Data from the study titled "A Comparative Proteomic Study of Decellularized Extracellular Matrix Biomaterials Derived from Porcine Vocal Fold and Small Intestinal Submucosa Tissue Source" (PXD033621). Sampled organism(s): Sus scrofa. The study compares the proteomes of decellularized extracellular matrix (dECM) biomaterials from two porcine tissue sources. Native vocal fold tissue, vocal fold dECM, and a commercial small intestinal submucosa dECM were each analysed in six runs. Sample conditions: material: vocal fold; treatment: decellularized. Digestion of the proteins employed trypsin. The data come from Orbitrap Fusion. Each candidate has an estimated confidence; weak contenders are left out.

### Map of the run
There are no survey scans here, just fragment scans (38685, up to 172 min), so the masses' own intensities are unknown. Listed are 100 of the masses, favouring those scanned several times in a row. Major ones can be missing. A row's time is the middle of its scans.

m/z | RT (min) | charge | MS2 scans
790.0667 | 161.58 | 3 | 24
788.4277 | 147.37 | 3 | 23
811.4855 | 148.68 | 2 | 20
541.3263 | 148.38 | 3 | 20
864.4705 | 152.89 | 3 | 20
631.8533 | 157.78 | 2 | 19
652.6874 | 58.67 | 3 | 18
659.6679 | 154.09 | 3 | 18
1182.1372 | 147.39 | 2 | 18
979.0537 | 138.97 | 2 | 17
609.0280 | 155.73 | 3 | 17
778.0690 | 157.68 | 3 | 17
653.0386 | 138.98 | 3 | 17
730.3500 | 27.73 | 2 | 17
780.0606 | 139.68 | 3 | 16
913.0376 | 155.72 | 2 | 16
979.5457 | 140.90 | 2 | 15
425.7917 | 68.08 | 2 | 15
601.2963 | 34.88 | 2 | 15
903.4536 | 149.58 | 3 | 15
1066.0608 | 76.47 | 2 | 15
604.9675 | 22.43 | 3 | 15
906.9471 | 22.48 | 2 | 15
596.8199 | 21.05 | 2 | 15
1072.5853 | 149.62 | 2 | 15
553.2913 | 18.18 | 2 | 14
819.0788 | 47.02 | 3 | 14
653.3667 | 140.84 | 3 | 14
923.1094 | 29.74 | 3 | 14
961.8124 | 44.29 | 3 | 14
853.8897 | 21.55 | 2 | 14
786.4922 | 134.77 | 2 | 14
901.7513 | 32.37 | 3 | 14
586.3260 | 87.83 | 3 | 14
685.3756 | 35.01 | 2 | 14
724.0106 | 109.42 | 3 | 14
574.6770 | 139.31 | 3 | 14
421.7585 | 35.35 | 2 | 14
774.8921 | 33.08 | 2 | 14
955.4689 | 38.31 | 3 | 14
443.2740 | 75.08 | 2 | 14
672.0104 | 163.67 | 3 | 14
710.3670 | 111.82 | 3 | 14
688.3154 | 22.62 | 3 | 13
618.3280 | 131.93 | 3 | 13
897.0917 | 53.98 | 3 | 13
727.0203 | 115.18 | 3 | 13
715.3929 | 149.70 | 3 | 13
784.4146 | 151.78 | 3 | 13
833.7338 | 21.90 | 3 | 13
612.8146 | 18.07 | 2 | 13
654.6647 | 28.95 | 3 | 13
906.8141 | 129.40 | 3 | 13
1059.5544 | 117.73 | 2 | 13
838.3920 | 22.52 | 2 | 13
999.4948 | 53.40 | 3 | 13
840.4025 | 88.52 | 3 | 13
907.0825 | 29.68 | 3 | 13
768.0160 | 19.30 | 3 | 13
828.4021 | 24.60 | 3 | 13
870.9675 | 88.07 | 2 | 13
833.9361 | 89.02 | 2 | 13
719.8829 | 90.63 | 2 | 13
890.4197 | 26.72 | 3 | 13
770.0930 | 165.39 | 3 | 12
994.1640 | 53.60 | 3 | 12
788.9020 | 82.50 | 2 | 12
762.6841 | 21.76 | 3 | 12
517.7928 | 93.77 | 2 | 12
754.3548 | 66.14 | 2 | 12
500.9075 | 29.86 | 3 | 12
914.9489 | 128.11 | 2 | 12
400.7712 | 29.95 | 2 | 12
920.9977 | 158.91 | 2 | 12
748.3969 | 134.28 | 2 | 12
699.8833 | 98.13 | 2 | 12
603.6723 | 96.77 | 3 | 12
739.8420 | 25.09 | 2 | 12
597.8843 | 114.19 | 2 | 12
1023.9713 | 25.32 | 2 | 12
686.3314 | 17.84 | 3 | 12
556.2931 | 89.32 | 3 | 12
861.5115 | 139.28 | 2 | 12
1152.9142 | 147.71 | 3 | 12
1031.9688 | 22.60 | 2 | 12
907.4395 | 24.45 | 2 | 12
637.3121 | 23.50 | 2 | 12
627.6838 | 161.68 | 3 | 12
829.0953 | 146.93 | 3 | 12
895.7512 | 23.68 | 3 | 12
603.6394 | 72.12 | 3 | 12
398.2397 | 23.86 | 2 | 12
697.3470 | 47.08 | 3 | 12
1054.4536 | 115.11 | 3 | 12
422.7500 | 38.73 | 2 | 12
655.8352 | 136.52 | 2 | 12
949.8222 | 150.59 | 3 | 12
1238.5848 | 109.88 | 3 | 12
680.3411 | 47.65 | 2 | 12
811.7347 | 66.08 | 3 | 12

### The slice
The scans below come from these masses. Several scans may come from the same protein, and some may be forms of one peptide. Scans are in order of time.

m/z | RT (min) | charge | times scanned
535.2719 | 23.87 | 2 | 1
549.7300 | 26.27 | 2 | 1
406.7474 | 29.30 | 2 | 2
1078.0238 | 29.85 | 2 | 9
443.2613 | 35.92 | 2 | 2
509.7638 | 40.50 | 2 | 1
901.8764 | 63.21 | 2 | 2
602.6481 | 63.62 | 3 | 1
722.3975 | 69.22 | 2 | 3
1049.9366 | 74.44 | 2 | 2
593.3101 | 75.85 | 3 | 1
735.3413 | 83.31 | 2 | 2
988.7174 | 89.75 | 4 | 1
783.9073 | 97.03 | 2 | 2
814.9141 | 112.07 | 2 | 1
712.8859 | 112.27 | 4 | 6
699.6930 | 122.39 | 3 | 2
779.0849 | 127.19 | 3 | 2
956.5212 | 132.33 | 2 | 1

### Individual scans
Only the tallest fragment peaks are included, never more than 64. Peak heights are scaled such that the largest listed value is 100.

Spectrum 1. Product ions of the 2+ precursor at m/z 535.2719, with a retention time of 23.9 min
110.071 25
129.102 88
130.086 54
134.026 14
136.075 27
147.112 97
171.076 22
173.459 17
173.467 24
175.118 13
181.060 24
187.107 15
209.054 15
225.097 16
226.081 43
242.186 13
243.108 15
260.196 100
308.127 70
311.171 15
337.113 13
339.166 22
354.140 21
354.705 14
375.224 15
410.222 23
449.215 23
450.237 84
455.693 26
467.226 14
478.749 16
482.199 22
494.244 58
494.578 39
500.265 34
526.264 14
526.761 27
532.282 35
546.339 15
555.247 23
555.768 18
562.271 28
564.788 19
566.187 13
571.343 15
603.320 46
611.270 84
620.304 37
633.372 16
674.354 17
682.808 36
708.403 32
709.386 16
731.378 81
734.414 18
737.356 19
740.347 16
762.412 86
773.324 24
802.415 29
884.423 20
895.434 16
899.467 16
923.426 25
Putative peptide: RIYLSEC(cm)K 95%
From: Plasminogen (PLG, P06867)
Marked peaks:
- y1, 147.11
- y2, 308.13
- b4, 546.34
- b5, 633.37
- b6, 762.41
- b7, 923.43
- y1-H2O, 129.10
- y1-NH3, 130.09
- a6, 734.41
- a7, 895.43
- precursor-H2O++, 526.26
- precursor-NH3++, 526.76
- Y immonium, 136.08

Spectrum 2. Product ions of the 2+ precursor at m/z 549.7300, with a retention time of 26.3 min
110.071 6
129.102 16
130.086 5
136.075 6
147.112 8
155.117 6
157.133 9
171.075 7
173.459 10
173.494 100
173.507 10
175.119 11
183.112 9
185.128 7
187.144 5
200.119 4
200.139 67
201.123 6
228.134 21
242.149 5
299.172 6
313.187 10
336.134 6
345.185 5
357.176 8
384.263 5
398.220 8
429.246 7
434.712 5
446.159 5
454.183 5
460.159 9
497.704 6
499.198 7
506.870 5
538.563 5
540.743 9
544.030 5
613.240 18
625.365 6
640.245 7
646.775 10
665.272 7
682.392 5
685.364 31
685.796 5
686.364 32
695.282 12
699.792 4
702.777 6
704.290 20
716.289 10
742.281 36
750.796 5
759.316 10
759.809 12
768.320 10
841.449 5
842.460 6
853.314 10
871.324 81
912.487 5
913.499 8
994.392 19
Putative peptide: NLEENYC(cm)R 99%
From: Plasminogen (PLG, P06867)
Marked peaks:
- y1, 175.12
- y2, 336.13
- y3, 499.20
- y4, 613.24
- y5, 742.28
- y6, 871.32
- b2, 228.13
- b3, 357.18
- y6-H2O, 853.31
- a2, 200.14
- Y immonium, 136.08
Probable co-eluting peptide: LAAGVPNTPTR (2+), giving b2 185.13, b4 313.19, y6 685.36, y8 841.45, y9 912.49

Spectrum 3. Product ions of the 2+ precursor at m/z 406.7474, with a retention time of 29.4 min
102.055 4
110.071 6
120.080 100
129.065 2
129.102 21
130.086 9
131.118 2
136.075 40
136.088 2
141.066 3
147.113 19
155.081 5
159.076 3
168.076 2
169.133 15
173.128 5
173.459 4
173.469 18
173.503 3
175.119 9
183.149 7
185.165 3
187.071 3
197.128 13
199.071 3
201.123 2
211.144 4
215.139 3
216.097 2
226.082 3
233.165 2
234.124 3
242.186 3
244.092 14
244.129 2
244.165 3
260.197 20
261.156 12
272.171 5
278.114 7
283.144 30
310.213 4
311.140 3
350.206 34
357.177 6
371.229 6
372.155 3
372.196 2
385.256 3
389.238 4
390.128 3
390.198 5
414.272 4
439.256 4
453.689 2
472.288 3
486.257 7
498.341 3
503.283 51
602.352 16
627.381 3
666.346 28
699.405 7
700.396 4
Putative peptide: LPVIENK 90%; or IPVIENK 5%
Mass alone cannot separate the I and L versions.
From: Plasminogen (PLG, P06867)
Marked peaks for the leading candidate:
- y1, 147.11
- y2, 261.16
- y3, 390.20
- y4, 503.28
- y5, 602.35
- y6, 699.41
- y6++, 350.21
- b2, 211.14
- b3, 310.21
- y1-H2O, 129.10
- y1-NH3, 130.09
- y2-NH3, 244.13
- y4-NH3, 486.26
- a2, 183.15
- int IEN, 357.18
- int PVIE, 439.26
- E immonium, 102.06

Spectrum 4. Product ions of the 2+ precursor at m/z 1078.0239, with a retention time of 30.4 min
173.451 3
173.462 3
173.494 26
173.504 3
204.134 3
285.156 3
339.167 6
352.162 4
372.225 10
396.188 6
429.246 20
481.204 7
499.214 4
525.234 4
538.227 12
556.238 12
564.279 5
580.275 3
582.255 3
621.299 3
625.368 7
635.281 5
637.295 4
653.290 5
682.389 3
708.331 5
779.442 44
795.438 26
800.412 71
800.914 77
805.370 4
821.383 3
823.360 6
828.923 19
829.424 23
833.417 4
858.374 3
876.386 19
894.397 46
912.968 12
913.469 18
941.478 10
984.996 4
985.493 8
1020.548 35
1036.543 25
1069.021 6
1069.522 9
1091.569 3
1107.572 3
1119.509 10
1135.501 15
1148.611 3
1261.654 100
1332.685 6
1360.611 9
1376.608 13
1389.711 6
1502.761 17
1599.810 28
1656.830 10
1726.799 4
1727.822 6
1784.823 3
Putative peptide: no peptide assigned

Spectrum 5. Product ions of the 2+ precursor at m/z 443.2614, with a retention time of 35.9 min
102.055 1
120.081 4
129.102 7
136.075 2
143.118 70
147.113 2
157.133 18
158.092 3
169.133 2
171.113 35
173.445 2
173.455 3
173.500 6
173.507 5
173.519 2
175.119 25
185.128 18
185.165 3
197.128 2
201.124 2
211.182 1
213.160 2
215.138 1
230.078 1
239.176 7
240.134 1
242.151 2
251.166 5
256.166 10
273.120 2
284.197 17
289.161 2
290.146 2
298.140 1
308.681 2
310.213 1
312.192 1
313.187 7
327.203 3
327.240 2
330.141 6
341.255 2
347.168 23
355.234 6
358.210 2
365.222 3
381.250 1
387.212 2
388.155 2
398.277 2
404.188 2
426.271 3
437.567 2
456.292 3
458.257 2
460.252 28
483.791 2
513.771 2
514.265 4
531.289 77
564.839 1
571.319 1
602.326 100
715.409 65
Putative peptide: GLLAQDLR 80%; or GLLAQLDR 5%
These differ by one swap of neighbours.
From: Protein Niban 2 (A0A480IMC0), if the peptide is right
Marked peaks for the leading candidate:
- y1, 175.12
- y4, 531.29
- y5, 602.33
- y6, 715.41
- y6++, 358.21
- b2, 171.11
- b3, 284.20
- b4, 355.23
- y1-NH3, 158.09
- y4-NH3, 514.27
- a2, 143.12
- a4, 327.24
- int LA-CO, 157.13
- int LA, 185.13
- int LAQ, 313.19
- int LLAQ, 426.27

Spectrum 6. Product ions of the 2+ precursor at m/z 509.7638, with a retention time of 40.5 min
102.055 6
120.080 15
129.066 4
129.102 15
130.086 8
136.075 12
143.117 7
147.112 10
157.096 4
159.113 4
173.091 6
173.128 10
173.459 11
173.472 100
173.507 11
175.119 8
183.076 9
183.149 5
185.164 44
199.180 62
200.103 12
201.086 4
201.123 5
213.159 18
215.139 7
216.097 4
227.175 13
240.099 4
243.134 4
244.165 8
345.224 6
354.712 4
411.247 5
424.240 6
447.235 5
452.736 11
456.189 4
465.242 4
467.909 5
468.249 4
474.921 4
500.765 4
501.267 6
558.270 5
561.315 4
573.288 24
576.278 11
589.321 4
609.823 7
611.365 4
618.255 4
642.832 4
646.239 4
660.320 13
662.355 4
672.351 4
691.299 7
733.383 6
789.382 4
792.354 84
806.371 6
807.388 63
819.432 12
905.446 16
Putative peptide: IITDENWK 99%
From: Thioredoxin-related transmembrane protein 1 (A0A8D1F1A6)
Marked peaks:
- y1, 147.11
- y3, 447.24
- y4, 576.28
- y5, 691.30
- y6, 792.35
- y7, 905.45
- b2, 227.18
- y1-H2O, 129.10
- y1-NH3, 130.09
- y4-H2O, 558.27
- a2, 199.18
- precursor-H2O++, 500.77
- E immonium, 102.06

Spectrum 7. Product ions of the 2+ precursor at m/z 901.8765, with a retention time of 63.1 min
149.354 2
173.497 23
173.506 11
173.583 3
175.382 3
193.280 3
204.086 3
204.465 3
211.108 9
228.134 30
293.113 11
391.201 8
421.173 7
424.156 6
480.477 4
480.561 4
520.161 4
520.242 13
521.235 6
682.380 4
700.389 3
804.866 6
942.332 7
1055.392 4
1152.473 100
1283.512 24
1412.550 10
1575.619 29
Putative peptide: VQYEMPLC(cm)DDESTSK 90%
From: Synaptophysin like 2 (SYPL2, A0A4X1TF57)
Marked peaks:
- y8, 942.33
- y10, 1152.47
- y11, 1283.51
- y12, 1412.55
- y13, 1575.62
- b2, 228.13
- b3, 391.20
- b4, 520.24
- b2-NH3, 211.11
- int YE, 293.11
- int QYE, 421.17
- int YEM, 424.16

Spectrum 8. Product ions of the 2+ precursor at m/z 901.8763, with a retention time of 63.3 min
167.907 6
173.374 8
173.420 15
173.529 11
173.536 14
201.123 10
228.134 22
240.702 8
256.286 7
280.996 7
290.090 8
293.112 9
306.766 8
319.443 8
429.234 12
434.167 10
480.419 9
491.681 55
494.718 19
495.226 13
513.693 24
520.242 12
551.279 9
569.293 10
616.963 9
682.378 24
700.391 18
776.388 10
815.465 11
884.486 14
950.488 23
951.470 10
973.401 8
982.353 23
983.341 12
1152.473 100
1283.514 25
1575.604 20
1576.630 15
Same precursor as scan 7 and at about the same time. Recurring here: scan 7's b2, b4, y10 and y11.
Putative peptide: VQYEMPLC(cm)DDESTSK 60%
From: Synaptophysin like 2 (SYPL2, A0A4X1TF57), if the peptide is right
Marked peaks:
- y10, 1152.47
- y11, 1283.51
- b2, 228.13
- b4, 520.24

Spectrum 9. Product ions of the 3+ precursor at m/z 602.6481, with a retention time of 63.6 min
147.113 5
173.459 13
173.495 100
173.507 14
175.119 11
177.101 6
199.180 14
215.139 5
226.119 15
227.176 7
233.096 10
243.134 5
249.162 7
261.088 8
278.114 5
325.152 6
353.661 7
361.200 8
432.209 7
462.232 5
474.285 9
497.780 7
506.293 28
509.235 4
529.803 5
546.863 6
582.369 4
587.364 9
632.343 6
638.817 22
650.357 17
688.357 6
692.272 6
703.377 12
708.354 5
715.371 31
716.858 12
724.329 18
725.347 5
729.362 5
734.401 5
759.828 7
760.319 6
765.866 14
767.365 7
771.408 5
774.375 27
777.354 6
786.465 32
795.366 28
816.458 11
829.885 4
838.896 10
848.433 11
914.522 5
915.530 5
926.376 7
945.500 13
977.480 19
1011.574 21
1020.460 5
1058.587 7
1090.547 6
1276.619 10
Putative peptide: HEIEGTGAPQAQLLWR 99%
From: Protein Niban 2 (A0A480IMC0)
Marked peaks:
- y1, 175.12
- y2, 361.20
- y3, 474.29
- y4, 587.36
- y6, 786.47
- y7, 914.52
- y8, 1011.57
- y8++, 506.29
- b4, 509.24
- b7, 724.33
- b8, 795.37
- y8-NH3++, 497.78
- b6-H2O++, 325.15
- b7-H2O++, 353.66
- b8-H2O, 777.35
- a8, 767.37
- int GAP, 226.12
- y7 isotope, 915.53

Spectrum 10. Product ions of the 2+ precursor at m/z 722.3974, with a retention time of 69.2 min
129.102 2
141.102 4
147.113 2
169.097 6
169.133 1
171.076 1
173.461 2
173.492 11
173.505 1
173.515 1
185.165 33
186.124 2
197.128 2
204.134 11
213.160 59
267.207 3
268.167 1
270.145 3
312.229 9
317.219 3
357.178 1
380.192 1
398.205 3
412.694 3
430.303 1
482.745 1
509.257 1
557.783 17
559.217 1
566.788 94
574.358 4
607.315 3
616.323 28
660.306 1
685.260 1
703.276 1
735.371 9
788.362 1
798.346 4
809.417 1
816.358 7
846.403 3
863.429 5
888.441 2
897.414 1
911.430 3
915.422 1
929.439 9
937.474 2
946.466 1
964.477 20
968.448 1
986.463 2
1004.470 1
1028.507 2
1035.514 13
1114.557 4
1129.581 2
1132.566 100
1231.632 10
Putative peptide: LVVPATQC(cm)GSLIGK 99%
From: Poly(rC) binding protein 1 (PCBP1, A0A8D1RAQ4)
Marked peaks:
- y1, 147.11
- y2, 204.13
- y3, 317.22
- y4, 430.30
- y6, 574.36
- y7, 735.37
- y8, 863.43
- y9, 964.48
- y9++, 482.75
- y10, 1035.51
- y11, 1132.57
- y11++, 566.79
- y12, 1231.63
- y12++, 616.32
- b2, 213.16
- b3, 312.23
- y1-H2O, 129.10
- y2-H2O, 186.12
- y8-NH3, 846.40
- y9-H2O, 946.47
- y10-H2O++, 509.26
- y11-H2O, 1114.56
- y11-H2O++, 557.78
- y12-H2O++, 607.32
- a2, 185.17
- int PA-CO, 141.10
- int PA, 169.10
- int VP-CO, 169.13
- int VP, 197.13
- int VPA, 268.17
- int PAT, 270.15
- int PATQ, 398.21
- int PATQC(cm), 559.22

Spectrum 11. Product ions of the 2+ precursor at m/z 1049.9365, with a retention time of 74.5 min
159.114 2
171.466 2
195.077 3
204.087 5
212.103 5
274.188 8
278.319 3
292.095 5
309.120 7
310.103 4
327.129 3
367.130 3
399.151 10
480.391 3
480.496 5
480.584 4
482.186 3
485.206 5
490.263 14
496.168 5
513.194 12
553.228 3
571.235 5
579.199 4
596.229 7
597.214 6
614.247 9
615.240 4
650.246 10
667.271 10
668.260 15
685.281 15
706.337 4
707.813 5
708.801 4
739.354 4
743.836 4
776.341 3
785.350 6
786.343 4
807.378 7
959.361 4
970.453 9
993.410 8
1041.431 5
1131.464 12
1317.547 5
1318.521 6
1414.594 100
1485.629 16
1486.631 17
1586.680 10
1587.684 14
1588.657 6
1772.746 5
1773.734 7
Putative peptide: NPDGETAPWC(cm)YTTDSEVR 99%
From: Plasminogen (PLG, P06867)
Marked peaks:
- y2, 274.19
- y4, 490.26
- y6, 706.34
- y7, 807.38
- y8, 970.45
- y9, 1131.46
- y10, 1317.55
- y11, 1414.59
- y12, 1485.63
- y13, 1586.68
- y15, 1772.75
- b2, 212.10
- b3, 327.13
- b5, 513.19
- b6, 614.25
- b7, 685.28
- b2-NH3, 195.08
- b3-H2O, 309.12
- b3-NH3, 310.10
- b4-NH3, 367.13
- b5-NH3, 496.17
- b6-H2O, 596.23
- b6-NH3, 597.21
- b7-H2O, 667.27
- b7-NH3, 668.26
- precursor-NH3++, 1041.43
- int PDGE, 399.15
- int PDGETA, 571.24
- y12 isotope, 1486.63
- y13 isotope, 1587.68

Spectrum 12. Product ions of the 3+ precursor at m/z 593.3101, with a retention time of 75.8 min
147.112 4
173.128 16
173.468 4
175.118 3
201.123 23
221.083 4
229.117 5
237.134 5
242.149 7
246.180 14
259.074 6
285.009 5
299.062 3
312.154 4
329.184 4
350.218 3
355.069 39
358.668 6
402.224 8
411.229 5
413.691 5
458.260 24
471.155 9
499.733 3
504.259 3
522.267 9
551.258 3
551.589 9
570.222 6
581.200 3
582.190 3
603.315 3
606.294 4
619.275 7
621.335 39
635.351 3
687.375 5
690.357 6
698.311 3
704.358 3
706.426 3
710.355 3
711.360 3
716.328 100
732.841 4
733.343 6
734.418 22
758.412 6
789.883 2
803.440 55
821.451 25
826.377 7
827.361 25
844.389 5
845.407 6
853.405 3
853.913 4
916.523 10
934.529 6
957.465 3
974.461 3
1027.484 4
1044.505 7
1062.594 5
Putative peptide: VHLGDVISIQPC(cm)PDVK 99%
From: Transitional endoplasmic reticulum ATPase (VCP, P03974)
Marked peaks:
- y1, 147.11
- y2, 246.18
- y4, 458.26
- y5, 619.28
- y6, 716.33
- y6++, 358.67
- y7, 844.39
- y8, 957.47
- y9, 1044.51
- b2, 237.13
- b3, 350.22
- b5, 522.27
- b6, 621.34
- b7, 734.42
- b8, 821.45
- b8++, 411.23
- b9, 934.53
- b10, 1062.59
- y6-H2O, 698.31
- y7-H2O, 826.38
- y7-NH3, 827.36
- y7-H2O++, 413.69
- y9-NH3, 1027.48
- b5-H2O, 504.26
- b8-H2O, 803.44
- b8-H2O++, 402.22
- b9-H2O, 916.52
- a7, 706.43
- int IS-CO, 173.13
- int IS, 201.12
- int IQ, 242.15
- int PC(cm), 259.07
- int PDV, 312.15
- int SIQ, 329.18
- int PC(cm)PD, 471.16
- int PC(cm)PDV, 570.22

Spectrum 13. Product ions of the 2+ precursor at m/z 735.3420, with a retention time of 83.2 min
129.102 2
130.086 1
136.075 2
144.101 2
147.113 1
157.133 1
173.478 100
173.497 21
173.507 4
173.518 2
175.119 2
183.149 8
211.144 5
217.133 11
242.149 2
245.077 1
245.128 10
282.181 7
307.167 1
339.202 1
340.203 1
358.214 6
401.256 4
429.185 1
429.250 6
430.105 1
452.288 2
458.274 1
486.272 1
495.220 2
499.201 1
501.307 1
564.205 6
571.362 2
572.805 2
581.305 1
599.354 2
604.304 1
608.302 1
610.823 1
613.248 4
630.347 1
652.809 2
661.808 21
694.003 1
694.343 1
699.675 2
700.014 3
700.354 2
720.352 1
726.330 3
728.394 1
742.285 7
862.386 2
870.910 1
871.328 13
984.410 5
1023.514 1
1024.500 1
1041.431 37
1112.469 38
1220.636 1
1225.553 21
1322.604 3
Putative peptide: FPLAGLEENYC(cm)R 99%
From: Plasminogen (PLG, P06867)
Marked peaks:
- y1, 175.12
- y3, 499.20
- y4, 613.25
- y5, 742.29
- y6, 871.33
- y7, 984.41
- y8, 1041.43
- y9, 1112.47
- y10, 1225.55
- y11, 1322.60
- y11++, 661.81
- b2, 245.13
- b3, 358.21
- b4, 429.25
- b5, 486.27
- b6, 599.35
- b7, 728.39
- y11-H2O++, 652.81
- b3-H2O, 340.20
- a2, 217.13
- a4, 401.26
- a5, 458.27
- a6, 571.36
- precursor-H2O++, 726.33
- int PL-CO, 183.15
- int PL, 211.14
- int LAG, 242.15
- int PLA, 282.18
- int PLAG, 339.20
- int PLAGL, 452.29
- Y immonium, 136.08

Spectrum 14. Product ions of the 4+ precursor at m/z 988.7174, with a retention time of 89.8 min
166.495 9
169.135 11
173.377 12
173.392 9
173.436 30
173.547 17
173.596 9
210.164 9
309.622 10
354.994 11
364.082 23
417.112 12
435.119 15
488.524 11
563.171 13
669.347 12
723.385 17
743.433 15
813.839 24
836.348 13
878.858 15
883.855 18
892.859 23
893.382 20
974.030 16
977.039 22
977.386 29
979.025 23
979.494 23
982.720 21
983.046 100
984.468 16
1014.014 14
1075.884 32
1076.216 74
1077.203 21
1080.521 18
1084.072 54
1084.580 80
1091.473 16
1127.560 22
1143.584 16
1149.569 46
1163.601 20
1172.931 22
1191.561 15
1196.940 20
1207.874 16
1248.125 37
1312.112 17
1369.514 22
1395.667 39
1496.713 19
Putative peptide: C(cm)SDAAGYPHATHDLEGTPLDAYSIQGQHTISPLDLAK isolated at M+1 50%
From: Poly(rC) binding protein 1 (PCBP1, A0A8D1RAQ4), if the peptide is right
Marked peaks:
- y7, 743.43
- y20++, 1084.07
- y30+++, 1075.88
- y33+++, 1172.93
- b3, 364.08
- b4, 435.12
- b6, 563.17
- b15++, 813.84
- b17++, 892.86
- b4-H2O, 417.11
- b17-H2O++, 883.86
- y30+++ isotope, 1076.22
- y20++ isotope, 1084.58

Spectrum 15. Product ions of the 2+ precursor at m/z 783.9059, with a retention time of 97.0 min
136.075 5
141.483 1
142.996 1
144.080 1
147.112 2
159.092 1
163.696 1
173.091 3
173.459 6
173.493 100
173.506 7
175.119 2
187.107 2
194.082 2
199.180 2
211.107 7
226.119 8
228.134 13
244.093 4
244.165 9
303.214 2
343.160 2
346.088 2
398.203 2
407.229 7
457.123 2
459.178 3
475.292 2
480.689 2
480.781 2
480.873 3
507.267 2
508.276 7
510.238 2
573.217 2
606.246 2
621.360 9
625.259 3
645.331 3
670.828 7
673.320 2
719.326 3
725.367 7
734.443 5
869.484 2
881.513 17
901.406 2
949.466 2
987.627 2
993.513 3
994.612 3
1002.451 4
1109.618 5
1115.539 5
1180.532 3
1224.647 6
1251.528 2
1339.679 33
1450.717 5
Putative peptide: VQDDDIFIITYPK 99%
From: Sulfotransferase (SULT2B1, I3LRP8)
Marked peaks:
- y1, 147.11
- y2, 244.17
- y3, 407.23
- y4, 508.28
- y5, 621.36
- y6, 734.44
- y7, 881.51
- y9, 1109.62
- y10, 1224.65
- y11, 1339.68
- b2, 228.13
- b3, 343.16
- b5, 573.22
- y12-NH3, 1450.72
- y12-H2O++, 725.37
- b2-NH3, 211.11
- int QD, 244.09
- int DDD, 346.09
- int FIIT, 475.29
- Y immonium, 136.08

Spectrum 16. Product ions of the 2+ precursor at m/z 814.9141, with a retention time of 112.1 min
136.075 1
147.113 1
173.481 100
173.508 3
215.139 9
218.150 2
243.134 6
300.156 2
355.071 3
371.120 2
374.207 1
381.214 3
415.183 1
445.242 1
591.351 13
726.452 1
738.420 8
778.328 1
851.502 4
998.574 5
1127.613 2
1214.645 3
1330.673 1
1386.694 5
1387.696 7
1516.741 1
Putative peptide: LEGDSEFLFPLYAK 99%
From: Gamma-sarcoglycan (SGCG, A0A8D0NH35)
Marked peaks:
- y1, 147.11
- y2, 218.15
- y3, 381.21
- y5, 591.35
- y6, 738.42
- y7, 851.50
- y8, 998.57
- y9, 1127.61
- y10, 1214.65
- y12, 1386.69
- b2, 243.13
- b3, 300.16
- b4, 415.18
- b7, 778.33
- a2, 215.14
- int PLY, 374.21
- int PLYA, 445.24
- Y immonium, 136.08
- y12 isotope, 1387.70

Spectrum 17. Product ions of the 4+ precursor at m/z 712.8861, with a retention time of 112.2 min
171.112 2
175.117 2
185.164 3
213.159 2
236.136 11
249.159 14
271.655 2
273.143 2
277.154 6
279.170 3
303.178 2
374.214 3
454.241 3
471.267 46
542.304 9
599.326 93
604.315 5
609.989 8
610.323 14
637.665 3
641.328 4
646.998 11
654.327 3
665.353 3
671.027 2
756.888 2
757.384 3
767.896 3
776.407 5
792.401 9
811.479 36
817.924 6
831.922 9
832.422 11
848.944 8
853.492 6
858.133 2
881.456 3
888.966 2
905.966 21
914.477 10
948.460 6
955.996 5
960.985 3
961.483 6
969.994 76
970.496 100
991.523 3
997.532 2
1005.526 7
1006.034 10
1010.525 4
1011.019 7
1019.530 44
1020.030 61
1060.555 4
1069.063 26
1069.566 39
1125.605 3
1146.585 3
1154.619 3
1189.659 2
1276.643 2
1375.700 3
Putative peptide: YLNSFSHVGTGIVHAINQVVLGAPAGAR 99%
From: Collagen alpha-2(VI) chain (A0A480W6C8)
Marked peaks:
- y1, 175.12
- y3, 303.18
- y4, 374.21
- y5, 471.27
- y5++, 236.14
- y6, 542.30
- y6++, 271.66
- y7, 599.33
- y9, 811.48
- y26+++, 858.13
- b2, 277.15
- b8, 948.46
- b12, 1276.64
- b13, 1375.70
- b14++, 756.89
- b15++, 792.40
- b16++, 848.94
- b17++, 905.97
- b17+++, 604.32
- b18++, 969.99
- b18+++, 647.00
- b19++, 1019.53
- b20++, 1069.06
- b21++, 1125.61
- y5-NH3, 454.24
- b18-H2O++, 960.99
- b18-NH3++, 961.48
- b19-H2O++, 1010.53
- b19-NH3++, 1011.02
- b20-NH3++, 1060.56
- a2, 249.16
- int GI, 171.11
- int IV-CO, 185.16
- int IV, 213.16
- b14++ isotope, 757.38
- b18++ isotope, 970.50
- b19++ isotope, 1020.03
- b20++ isotope, 1069.57

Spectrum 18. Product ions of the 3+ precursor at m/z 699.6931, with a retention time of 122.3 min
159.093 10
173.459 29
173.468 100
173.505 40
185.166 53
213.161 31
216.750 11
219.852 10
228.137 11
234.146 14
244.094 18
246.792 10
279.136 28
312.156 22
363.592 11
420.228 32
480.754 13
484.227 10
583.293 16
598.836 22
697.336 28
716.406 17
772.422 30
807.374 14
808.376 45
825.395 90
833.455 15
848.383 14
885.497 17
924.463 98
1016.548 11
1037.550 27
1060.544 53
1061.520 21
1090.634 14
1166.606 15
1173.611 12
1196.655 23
Putative peptide: VLLDAGFTNELVQNYWSK 99%
From: Calcium voltage-gated channel auxiliary subunit alpha2delta 1 (A0A8D1N6E3)
Marked peaks:
- y2, 234.15
- y3, 420.23
- y4, 583.29
- y5, 697.34
- y6, 825.40
- y7, 924.46
- y8, 1037.55
- y9, 1166.61
- b2, 213.16
- b7, 716.41
- b10, 1060.54
- b11, 1173.61
- y6-NH3, 808.38
- a2, 185.17
- int VQ, 228.14
- int NE, 244.09
- W immonium, 159.09

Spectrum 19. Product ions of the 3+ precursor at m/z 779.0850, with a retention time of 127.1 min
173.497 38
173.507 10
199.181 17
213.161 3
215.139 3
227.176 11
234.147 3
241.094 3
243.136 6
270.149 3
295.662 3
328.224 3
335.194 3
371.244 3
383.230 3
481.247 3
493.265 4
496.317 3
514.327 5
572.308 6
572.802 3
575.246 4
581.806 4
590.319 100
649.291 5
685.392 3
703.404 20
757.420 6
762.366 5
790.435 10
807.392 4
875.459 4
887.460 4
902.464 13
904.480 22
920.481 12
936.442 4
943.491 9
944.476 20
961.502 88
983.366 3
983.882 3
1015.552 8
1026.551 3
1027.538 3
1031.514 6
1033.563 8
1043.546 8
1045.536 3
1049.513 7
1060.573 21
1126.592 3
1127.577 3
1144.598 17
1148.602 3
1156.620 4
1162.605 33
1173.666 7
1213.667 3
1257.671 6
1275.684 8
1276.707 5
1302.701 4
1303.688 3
Putative peptide: ILTSVDQYLELVGNSLPGTTSK 99%
From: Protein Niban 2 (A0A480IMC0)
Marked peaks:
- y2, 234.15
- y3, 335.19
- y5, 493.27
- y6, 590.32
- y6++, 295.66
- y7, 703.40
- y8, 790.44
- y9, 904.48
- y10, 961.50
- y10++, 481.25
- y11, 1060.57
- y12, 1173.67
- y13, 1302.70
- b2, 227.18
- b3, 328.22
- b5, 514.33
- b7, 757.42
- b8, 920.48
- b9, 1033.56
- b10, 1162.61
- b11, 1275.68
- y6-H2O, 572.31
- y7-H2O, 685.39
- y9-NH3, 887.46
- y10-H2O, 943.49
- y10-NH3, 944.48
- y11-NH3, 1043.55
- y12-NH3, 1156.62
- b5-H2O, 496.32
- b8-H2O, 902.46
- b9-H2O, 1015.55
- b10-H2O, 1144.60
- b11-H2O, 1257.67
- a2, 199.18
- int LV, 213.16
- int LT, 215.14
- int LE, 243.14

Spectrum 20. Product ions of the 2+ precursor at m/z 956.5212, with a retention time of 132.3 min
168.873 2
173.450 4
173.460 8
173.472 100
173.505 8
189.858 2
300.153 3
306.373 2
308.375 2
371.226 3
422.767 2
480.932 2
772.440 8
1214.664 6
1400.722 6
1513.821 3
Putative peptide: LADVLWNSQIPLLIC(cm)R 90%
From: NEDD8-activating enzyme E1 regulatory subunit (A0A4X1USB8)
Marked peaks:
- y6, 772.44
- y10, 1214.66
- y11, 1400.72
- y12, 1513.82
- b3, 300.15

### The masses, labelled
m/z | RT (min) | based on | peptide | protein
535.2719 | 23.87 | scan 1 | RIYLSEC(cm)K | PLG
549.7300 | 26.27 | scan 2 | NLEENYC(cm)R | PLG
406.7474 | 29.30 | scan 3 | LPVIENK | PLG
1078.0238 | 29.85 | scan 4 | unknown | -
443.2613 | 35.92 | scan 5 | GLLAQDLR (uncertain) | Protein Niban 2 (A0A480IMC0), if the peptide is right
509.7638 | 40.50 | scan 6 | IITDENWK | Thioredoxin-related transmembrane protein 1 (A0A8D1F1A6)
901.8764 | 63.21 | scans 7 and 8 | VQYEMPLC(cm)DDESTSK | SYPL2
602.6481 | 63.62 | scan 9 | HEIEGTGAPQAQLLWR | Protein Niban 2 (A0A480IMC0)
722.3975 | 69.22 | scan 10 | LVVPATQC(cm)GSLIGK | PCBP1
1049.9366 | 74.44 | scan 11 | NPDGETAPWC(cm)YTTDSEVR | PLG
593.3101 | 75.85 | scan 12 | VHLGDVISIQPC(cm)PDVK | VCP
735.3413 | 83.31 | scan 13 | FPLAGLEENYC(cm)R | PLG
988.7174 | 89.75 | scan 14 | C(cm)SDAAGYPHATHDLEGTPLDAYSIQGQHTISPLDLAK isolated at M+1 (uncertain) | PCBP1, if the peptide is right
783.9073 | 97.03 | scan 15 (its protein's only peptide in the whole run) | VQDDDIFIITYPK | SULT2B1 (rests on one peptide)
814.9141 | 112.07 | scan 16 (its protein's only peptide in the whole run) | LEGDSEFLFPLYAK | SGCG (rests on one peptide)
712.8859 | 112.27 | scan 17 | YLNSFSHVGTGIVHAINQVVLGAPAGAR | Collagen alpha-2(VI) chain (A0A480W6C8)
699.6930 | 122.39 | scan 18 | VLLDAGFTNELVQNYWSK | Calcium voltage-gated channel auxiliary subunit alpha2delta 1 (A0A8D1N6E3)
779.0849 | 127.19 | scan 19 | ILTSVDQYLELVGNSLPGTTSK | Protein Niban 2 (A0A480IMC0)
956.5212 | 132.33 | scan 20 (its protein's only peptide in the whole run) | LADVLWNSQIPLLIC(cm)R | NEDD8-activating enzyme E1 regulatory subunit (A0A4X1USB8) (rests on one peptide)

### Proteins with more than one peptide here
- Scans 1, 2, 3, 11 and 13: 5 peptides of Plasminogen (PLG, P06867). These scans cover residues 97-104, 142-153, 318-343 and 720-726 of its 809 residues.
- Scans 9 and 19: 2 peptides of Protein Niban 2 (A0A480IMC0). These scans cover residues 46-61 and 124-145 of its 747 residues. Scan 5 may belong here too.